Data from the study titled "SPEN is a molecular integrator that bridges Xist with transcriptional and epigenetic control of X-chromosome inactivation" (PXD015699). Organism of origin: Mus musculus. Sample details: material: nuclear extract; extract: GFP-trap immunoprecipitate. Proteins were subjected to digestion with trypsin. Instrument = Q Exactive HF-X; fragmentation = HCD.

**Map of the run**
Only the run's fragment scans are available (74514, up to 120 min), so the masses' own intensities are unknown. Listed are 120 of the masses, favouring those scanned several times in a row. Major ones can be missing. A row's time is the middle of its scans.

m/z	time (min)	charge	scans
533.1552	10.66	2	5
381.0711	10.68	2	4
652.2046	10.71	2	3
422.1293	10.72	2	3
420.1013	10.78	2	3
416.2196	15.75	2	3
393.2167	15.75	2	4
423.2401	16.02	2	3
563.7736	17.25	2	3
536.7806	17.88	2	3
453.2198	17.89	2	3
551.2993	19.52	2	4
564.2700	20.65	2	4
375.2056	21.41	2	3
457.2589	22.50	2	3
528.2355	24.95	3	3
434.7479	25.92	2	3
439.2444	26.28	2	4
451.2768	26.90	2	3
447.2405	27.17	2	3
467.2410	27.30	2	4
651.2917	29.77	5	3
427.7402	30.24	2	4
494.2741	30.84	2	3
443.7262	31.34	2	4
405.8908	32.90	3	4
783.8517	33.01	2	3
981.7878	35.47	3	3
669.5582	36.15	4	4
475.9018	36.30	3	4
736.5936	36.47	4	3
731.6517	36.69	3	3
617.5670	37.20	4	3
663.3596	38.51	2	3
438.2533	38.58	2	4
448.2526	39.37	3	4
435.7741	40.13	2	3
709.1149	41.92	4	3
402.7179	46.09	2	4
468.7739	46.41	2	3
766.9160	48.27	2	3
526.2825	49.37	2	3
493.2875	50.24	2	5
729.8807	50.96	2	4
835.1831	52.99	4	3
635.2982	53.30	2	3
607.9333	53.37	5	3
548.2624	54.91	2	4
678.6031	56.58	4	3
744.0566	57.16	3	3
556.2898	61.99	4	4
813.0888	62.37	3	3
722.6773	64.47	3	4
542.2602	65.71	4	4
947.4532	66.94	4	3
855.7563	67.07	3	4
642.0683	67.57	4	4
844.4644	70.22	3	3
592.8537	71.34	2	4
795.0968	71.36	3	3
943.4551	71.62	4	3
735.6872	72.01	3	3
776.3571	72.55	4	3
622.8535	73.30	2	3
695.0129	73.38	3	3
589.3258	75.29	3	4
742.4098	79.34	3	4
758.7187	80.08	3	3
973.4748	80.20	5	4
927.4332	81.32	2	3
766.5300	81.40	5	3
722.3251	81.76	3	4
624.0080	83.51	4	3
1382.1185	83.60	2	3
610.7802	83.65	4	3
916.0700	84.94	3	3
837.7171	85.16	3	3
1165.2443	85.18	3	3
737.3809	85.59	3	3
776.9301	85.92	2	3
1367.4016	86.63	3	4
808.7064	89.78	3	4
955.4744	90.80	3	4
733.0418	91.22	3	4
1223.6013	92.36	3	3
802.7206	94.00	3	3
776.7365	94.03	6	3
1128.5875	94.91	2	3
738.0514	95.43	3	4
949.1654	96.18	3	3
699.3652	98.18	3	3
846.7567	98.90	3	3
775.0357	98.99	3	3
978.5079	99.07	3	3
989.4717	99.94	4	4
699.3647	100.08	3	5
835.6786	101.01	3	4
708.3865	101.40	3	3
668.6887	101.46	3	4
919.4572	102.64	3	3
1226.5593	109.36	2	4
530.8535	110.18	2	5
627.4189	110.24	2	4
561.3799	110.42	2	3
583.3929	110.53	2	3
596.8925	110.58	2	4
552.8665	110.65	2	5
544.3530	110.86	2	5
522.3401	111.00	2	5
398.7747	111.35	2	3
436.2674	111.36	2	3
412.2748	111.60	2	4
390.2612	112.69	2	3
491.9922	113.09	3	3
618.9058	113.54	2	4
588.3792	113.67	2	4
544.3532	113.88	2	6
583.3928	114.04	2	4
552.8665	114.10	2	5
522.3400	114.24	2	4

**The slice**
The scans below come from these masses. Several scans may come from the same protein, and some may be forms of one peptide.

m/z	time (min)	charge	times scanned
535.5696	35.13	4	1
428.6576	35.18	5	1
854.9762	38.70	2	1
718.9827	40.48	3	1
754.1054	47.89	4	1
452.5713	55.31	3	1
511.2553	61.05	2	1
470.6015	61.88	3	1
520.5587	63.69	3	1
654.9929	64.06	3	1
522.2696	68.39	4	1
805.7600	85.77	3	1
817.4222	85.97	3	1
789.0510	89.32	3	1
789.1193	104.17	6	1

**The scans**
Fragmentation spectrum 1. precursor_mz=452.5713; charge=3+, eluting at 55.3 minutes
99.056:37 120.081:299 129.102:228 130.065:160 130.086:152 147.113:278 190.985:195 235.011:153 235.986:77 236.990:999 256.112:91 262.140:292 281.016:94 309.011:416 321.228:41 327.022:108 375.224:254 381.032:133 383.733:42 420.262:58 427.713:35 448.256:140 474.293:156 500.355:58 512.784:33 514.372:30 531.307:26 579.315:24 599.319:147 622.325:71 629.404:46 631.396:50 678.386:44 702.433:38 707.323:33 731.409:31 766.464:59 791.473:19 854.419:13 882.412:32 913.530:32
Putative peptide: unknown

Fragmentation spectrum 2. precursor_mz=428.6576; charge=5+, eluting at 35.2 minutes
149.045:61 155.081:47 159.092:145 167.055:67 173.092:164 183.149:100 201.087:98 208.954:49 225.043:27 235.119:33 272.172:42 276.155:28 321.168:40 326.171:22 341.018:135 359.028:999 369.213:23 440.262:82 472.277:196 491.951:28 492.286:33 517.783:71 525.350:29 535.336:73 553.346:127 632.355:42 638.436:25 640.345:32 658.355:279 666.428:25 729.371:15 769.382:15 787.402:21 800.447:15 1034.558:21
Putative peptide: VRVPTIPITKPHTMKPAPR - 90%
What each peak is: 272.172 [y2], 440.262 [y4], 491.951 [y13 3+], 492.286 [y13 3+ 13C], 517.783 [y9 2+], 525.350 [a5], 535.336 [b5-H2O], 553.346 [b5], 632.355 [y11 2+], 638.436 [a6], 666.428 [b6], 800.447 [y7], 1034.558 [y9]

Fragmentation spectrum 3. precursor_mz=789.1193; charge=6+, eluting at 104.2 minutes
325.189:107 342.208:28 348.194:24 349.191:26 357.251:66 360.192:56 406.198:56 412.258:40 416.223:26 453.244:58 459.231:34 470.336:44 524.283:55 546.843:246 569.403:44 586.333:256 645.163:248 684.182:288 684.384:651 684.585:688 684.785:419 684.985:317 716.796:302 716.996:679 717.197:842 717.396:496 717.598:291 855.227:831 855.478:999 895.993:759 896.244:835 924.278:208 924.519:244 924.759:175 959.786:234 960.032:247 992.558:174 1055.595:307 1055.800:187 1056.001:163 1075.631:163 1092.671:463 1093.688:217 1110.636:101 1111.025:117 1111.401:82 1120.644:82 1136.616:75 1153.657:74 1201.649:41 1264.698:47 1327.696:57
Putative peptide: no peptide assigned

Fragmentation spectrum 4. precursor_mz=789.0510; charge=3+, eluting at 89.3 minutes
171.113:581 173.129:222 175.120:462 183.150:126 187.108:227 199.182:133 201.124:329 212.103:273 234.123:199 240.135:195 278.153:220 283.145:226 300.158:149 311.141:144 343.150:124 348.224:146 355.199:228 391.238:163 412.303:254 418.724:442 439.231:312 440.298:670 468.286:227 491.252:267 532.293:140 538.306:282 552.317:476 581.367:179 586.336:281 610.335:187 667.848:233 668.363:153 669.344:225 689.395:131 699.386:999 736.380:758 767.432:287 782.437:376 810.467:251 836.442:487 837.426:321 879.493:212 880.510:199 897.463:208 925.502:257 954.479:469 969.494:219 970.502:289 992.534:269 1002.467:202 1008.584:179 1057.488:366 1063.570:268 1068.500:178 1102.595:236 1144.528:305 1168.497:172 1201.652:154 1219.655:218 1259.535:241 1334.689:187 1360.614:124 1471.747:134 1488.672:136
Putative peptide: NFLSDCTIHDGVAGVHFIYTR - 99%
What each peak is: 175.120 [y1], 234.123 [a2], 418.724 [y6 2+], 439.231 [y3], 532.293 [y9 2+], 552.317 [y4], 610.335 [y11 2+], 667.848 [y12 2+], 699.386 [y5], 736.380 [y13 2+], 836.442 [y6], 992.534 [y8], 1063.570 [y9], 1201.652 [y11-H2O], 1219.655 [y11], 1334.689 [y12], 1471.747 [y13]

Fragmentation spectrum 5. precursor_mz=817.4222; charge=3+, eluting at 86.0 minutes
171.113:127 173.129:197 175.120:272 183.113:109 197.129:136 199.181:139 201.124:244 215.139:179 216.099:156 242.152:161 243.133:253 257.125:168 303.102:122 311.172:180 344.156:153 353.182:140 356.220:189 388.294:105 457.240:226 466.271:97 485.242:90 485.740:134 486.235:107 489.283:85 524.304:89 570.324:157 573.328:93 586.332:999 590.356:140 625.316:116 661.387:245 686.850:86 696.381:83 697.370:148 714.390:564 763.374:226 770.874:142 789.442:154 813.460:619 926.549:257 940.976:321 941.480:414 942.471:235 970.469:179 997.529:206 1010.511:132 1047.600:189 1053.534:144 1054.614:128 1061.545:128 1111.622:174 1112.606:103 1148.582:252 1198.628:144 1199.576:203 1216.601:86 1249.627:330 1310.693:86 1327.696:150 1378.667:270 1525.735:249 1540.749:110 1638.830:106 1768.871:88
Putative peptide: LSQQILELFETCQQQASDLKK - 99%
What each peak is: 173.129 [a2], 183.113 [b2-H2O], 201.124 [b2], 311.172 [b3-H2O], 344.156 [SQQ internal], 356.220 [ILE internal], 388.294 [y3], 457.240 [b4], 570.324 [b5], 573.328 [y5-NH3], 590.356 [y5], 625.316 [y11 2+], 661.387 [y6], 763.374 [y13 2+], 789.442 [y7], 940.976 [y16 2+], 941.480 [y16 2+ 13C], 997.529 [y17 2+], 1061.545 [y18 2+], 1148.582 [y10], 1249.627 [y11], 1378.667 [y12], 1525.735 [y13], 1638.830 [y14]

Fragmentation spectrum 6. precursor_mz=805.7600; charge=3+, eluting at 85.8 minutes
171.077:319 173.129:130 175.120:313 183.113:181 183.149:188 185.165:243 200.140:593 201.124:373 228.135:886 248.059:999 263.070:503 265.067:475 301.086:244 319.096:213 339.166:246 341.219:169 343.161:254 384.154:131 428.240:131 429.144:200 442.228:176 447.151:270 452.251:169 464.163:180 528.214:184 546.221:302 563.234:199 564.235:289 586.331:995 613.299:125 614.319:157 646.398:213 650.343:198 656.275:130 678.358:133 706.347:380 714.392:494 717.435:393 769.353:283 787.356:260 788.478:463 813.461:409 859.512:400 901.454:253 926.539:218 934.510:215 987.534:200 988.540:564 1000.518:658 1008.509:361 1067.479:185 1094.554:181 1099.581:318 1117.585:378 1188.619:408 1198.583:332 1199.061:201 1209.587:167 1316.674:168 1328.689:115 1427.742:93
Putative peptide: NLDVMKEAVVQAEEAAAEITRK - 99%
What each peak is: 200.140 [a2], 228.135 [b2], 343.161 [b3], 442.228 [b4], 614.319 [b11 2+], 646.398 [y5], 650.343 [y12-NH3 2+], 717.435 [y6], 788.478 [y7], 859.512 [y8], 901.454 [b8], 987.534 [y18 2+], 988.540 [y9], 1000.518 [b9], 1094.554 [y20 2+], 1099.581 [b10], 1117.585 [y10], 1188.619 [y11], 1316.674 [y12], 1427.742 [b13]

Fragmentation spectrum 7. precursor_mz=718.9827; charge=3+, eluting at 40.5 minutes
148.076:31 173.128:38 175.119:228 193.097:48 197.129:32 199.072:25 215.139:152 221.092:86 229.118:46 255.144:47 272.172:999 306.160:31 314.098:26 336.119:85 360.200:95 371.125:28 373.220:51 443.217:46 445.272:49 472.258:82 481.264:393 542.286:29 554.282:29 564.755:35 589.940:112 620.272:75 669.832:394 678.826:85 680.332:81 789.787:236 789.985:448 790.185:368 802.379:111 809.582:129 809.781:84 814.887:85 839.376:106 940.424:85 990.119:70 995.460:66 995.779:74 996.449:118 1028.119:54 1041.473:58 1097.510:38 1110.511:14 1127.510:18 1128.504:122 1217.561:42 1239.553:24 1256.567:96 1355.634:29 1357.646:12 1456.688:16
Putative peptide: YGDSEFTVQSTTGHCVHMR - 99%
What each peak is: 175.119 [y1], 193.097 [a2], 221.092 [b2], 306.160 [y2], 336.119 [b3], 443.217 [y3], 542.286 [y4], 564.755 [y10 2+], 620.272 [y11-NH3 2+], 802.379 [y14 2+], 839.376 [y7], 940.424 [y8], 996.449 [y18 2+], 1041.473 [y9], 1128.504 [y10], 1256.567 [y11], 1355.634 [y12], 1456.688 [y13]

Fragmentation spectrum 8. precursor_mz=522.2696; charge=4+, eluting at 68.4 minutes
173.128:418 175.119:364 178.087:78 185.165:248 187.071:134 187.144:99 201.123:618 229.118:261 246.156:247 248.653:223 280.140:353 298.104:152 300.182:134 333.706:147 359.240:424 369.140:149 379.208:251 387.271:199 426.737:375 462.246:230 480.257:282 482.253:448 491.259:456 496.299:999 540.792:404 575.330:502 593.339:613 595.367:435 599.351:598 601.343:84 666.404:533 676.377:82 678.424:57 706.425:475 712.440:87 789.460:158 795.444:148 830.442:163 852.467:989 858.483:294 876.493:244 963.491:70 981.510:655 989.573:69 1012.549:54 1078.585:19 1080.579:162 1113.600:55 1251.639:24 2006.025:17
Putative peptide: YSMPPLFHTHYIPDIVR - 90%
What each peak is: 175.119 [y1], 300.182 [y5 2+], 387.271 [y3], 599.351 [y5], 712.440 [y6], 795.444 [y13-H2O 2+], 858.483 [y7-NH3], 1012.549 [y8], 1113.600 [y9]
Likely interfering peptide: AAHVTLLTSLVEGEAVHLAR (4+), giving 246.156 [y2], 280.140 [b3], 359.240 [y3], 379.208 [b4], 480.257 [b5], 496.299 [y4], 593.339 [b6], 595.367 [y5], 666.404 [y6], 706.425 [b7], 852.467 [y8], 981.510 [y9], 1080.579 [y10]

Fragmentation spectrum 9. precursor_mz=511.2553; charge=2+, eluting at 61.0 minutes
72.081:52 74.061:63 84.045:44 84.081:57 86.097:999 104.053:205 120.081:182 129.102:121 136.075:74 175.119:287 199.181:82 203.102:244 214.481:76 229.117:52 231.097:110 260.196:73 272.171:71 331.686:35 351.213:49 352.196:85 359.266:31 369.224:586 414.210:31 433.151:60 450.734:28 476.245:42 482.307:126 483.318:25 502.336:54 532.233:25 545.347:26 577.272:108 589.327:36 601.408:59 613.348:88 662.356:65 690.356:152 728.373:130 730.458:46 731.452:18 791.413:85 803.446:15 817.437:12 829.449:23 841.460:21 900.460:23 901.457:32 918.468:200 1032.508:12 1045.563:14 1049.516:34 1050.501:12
Putative peptide: TEMDWVLK - 95%
What each peak is: 72.081 [immonium V], 74.061 [a1], 84.045 [immonium E-H2O], 84.081 [immonium K-NH3], 86.097 [immonium L/I], 104.053 [immonium M], 129.102 [y1-H2O], 203.102 [a2], 231.097 [b2], 260.196 [y2], 359.266 [y3], 433.151 [MDW internal], 545.347 [y4], 791.413 [y6]
Likely interfering peptide: QREYLLDMIPPR (3+), giving 175.119 [y1], 272.171 [y2], 369.224 [y3], 414.210 [b3], 482.307 [y4], 577.272 [b4], 613.348 [y5], 690.356 [b5], 728.373 [y6], 803.446 [b6], 841.460 [y7], 918.468 [b7], 1049.516 [b8]

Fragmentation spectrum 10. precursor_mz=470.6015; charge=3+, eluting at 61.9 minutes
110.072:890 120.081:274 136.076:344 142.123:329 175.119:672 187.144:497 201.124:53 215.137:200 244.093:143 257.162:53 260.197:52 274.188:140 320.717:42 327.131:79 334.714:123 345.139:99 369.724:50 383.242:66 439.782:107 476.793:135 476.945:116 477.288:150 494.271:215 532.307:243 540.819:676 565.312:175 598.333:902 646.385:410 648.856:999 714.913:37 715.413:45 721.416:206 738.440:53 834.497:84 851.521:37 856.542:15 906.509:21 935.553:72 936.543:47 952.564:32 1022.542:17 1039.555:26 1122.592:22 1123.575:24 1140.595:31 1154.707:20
Putative peptide: LTDQTLFFLRR - 99%
What each peak is: 120.081 [immonium F], 175.119 [y1], 187.144 [a2], 215.137 [b2], 244.093 [DQ internal], 327.131 [TDQ-H2O internal], 345.139 [TDQ internal], 369.724 [y5 2+], 476.793 [y7 2+], 532.307 [y8-NH3 2+], 540.819 [y8 2+], 598.333 [y9 2+], 648.856 [y10 2+], 721.416 [y5-NH3], 738.440 [y5], 834.497 [y6-NH3], 851.521 [y6], 935.553 [y7-NH3], 952.564 [y7]

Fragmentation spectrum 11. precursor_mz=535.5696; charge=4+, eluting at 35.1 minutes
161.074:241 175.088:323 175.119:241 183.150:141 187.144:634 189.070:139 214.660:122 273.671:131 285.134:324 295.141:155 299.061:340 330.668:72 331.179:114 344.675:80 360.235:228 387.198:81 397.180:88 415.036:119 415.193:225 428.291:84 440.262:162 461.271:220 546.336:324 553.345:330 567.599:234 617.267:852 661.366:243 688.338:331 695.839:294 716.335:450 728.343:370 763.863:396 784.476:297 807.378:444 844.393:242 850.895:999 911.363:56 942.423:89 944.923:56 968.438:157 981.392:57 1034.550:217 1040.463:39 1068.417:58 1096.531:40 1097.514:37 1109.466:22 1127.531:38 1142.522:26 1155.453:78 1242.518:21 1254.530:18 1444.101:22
Same neutral mass as scan 2, in a different charge state and at about the same time. The peaks in common include that scan's b5, y4 and y9.
Putative peptide: VRVPTIPITKPHTMKPAPR - 60%
What each peak is: 175.119 [y1], 440.262 [y4], 553.345 [b5], 1034.550 [y9]

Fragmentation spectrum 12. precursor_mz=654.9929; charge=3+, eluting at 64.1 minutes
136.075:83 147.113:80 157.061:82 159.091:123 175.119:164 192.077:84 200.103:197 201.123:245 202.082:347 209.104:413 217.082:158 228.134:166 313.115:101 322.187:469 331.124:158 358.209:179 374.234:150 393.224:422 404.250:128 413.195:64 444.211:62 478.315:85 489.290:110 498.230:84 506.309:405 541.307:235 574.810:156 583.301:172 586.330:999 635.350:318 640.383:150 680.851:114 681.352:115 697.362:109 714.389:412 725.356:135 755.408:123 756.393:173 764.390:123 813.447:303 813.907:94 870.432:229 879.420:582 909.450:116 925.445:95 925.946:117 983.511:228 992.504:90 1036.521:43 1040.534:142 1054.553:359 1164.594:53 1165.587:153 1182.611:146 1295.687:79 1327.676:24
Putative peptide: no peptide assigned
Several fragments fit a peptide of similar m/z: AHLALEEDLNSEIQALDDVHKEK (4+), giving 147.113 [y1], 209.104 [b2], 322.187 [b3], 393.224 [b4], 404.250 [y3], 506.309 [b5], 541.307 [y4], 635.350 [b6], 755.408 [y6], 764.390 [b7], 870.432 [y7], 879.420 [b8], 983.511 [y8], 992.504 [b9], 1054.553 [y9], 1182.611 [y10], 1295.687 [y11]

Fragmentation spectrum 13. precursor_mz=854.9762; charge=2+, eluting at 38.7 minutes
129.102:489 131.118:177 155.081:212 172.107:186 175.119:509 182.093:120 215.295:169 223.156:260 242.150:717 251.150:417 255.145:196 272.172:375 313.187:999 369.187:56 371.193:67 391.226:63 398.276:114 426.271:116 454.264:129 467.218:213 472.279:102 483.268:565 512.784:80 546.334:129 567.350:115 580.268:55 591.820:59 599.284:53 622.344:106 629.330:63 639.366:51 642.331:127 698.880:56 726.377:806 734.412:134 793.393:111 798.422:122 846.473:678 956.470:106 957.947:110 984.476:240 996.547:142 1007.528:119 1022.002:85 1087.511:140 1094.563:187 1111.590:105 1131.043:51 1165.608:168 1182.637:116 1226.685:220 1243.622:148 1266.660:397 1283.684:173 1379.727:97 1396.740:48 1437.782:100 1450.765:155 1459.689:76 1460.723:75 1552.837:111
Putative peptide: LQAITASSANLRPNPR - 99%
What each peak is: 175.119 [y1], 242.150 [b2], 255.145 [y2-NH3], 272.172 [y2], 313.187 [b3], 369.187 [y3-NH3], 398.276 [a4], 426.271 [b4], 483.268 [y4], 512.784 [y9 2+], 591.820 [y11 2+], 622.344 [y5-NH3], 639.366 [y5], 698.880 [y13 2+], 734.412 [y14 2+], 798.422 [y15 2+], 846.473 [prec-NH3 2+], 1007.528 [y9-NH3], 1094.563 [y10-NH3], 1111.590 [y10], 1165.608 [y11-NH3], 1182.637 [y11], 1226.685 [b12], 1266.660 [y12-NH3], 1283.684 [y12], 1379.727 [y13-NH3], 1437.782 [b14], 1450.765 [y14-NH3]

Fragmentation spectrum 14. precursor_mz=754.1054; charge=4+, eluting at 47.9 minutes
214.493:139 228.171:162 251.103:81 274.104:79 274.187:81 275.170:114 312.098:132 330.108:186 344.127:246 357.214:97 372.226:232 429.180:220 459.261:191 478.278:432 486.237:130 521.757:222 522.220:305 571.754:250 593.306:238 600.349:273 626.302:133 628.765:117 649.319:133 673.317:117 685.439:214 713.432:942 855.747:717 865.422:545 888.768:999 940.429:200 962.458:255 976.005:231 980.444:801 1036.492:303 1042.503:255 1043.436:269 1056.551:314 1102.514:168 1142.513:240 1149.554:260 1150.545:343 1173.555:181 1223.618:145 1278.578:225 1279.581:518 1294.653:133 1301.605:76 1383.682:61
Putative peptide: SHRTEMDWVLKHSGPNSADSANDGFVR - 90%
What each peak is: 274.104 [SAD internal], 274.187 [y2], 429.180 [b7 2+], 478.278 [y4], 522.220 [b8 2+], 571.754 [b9 2+], 593.306 [y5], 865.422 [y8], 980.444 [y9], 1043.436 [b8], 1142.513 [b9], 1383.682 [b11]

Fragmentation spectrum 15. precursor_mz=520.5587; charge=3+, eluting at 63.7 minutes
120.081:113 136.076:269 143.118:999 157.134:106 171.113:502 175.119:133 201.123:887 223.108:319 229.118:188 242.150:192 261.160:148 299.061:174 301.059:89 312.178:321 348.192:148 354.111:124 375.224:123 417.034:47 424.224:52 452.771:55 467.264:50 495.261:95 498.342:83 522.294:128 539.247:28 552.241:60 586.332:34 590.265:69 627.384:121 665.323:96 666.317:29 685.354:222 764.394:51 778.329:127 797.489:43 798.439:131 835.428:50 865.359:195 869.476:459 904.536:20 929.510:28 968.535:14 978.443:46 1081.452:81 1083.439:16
Putative peptide: DLSYCLSGMYDHR - 99%
What each peak is: 136.076 [immonium Y], 175.119 [y1], 201.123 [a2], 229.118 [b2], 312.178 [y2], 354.111 [SYC internal], 590.265 [y4], 778.329 [y6], 865.359 [y7], 978.443 [y8], 1081.452 [y9]
Likely interfering peptide: AVALYFIDK (2+), giving 171.113 [b2], 242.150 [b3], 375.224 [y3], 522.294 [y4], 685.354 [y5], 798.439 [y6], 869.476 [y7]

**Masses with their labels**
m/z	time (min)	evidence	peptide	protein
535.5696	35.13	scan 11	VRVPTIPITKPHTMKPAPR (uncertain)	Kdm2a, if the peptide is right
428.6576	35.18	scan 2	VRVPTIPITKPHTMKPAPR	Kdm2a
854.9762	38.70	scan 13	LQAITASSANLRPNPR	Kdm2a
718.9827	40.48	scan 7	YGDSEFTVQSTTGHCVHMR	Hnrnpf
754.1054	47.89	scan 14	SHRTEMDWVLKHSGPNSADSANDGFVR	Hnrnpf
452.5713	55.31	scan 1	not assigned	-
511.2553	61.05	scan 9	TEMDWVLK	Hnrnpf
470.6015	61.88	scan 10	LTDQTLFFLRR	Kdm2a
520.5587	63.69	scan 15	DLSYCLSGMYDHR	Hnrnpf
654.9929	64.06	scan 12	not assigned	-
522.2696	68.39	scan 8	YSMPPLFHTHYIPDIVR	Tent2
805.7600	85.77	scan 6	NLDVMKEAVVQAEEAAAEITRK	Nop56
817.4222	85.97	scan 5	LSQQILELFETCQQQASDLKK	Tent2
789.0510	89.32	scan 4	NFLSDCTIHDGVAGVHFIYTR	Hnrnpf
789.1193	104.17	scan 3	not assigned	-

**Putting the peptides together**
- Scans 2, 10 and 13: 3 peptides of Lysine-specific demethylase 2A (Kdm2a, P59997). These scans cover residues 530-548, 819-834 and 1106-1116 of its 1161 residues. Scan 11 may belong here too.
- Scans 4, 7, 9, 14 and 15: 5 peptides of Heterogeneous nuclear ribonucleoprotein F (Hnrnpf, Q9Z2X1). These scans cover residues 29-49, 88-114 and 263-294 of its 415 residues.
- Scans 5 and 8: 2 peptides of Poly(A) RNA polymerase GLD2 (Tent2, Q91YI6). These scans cover residues 115-131 and 156-176 of its 484 residues.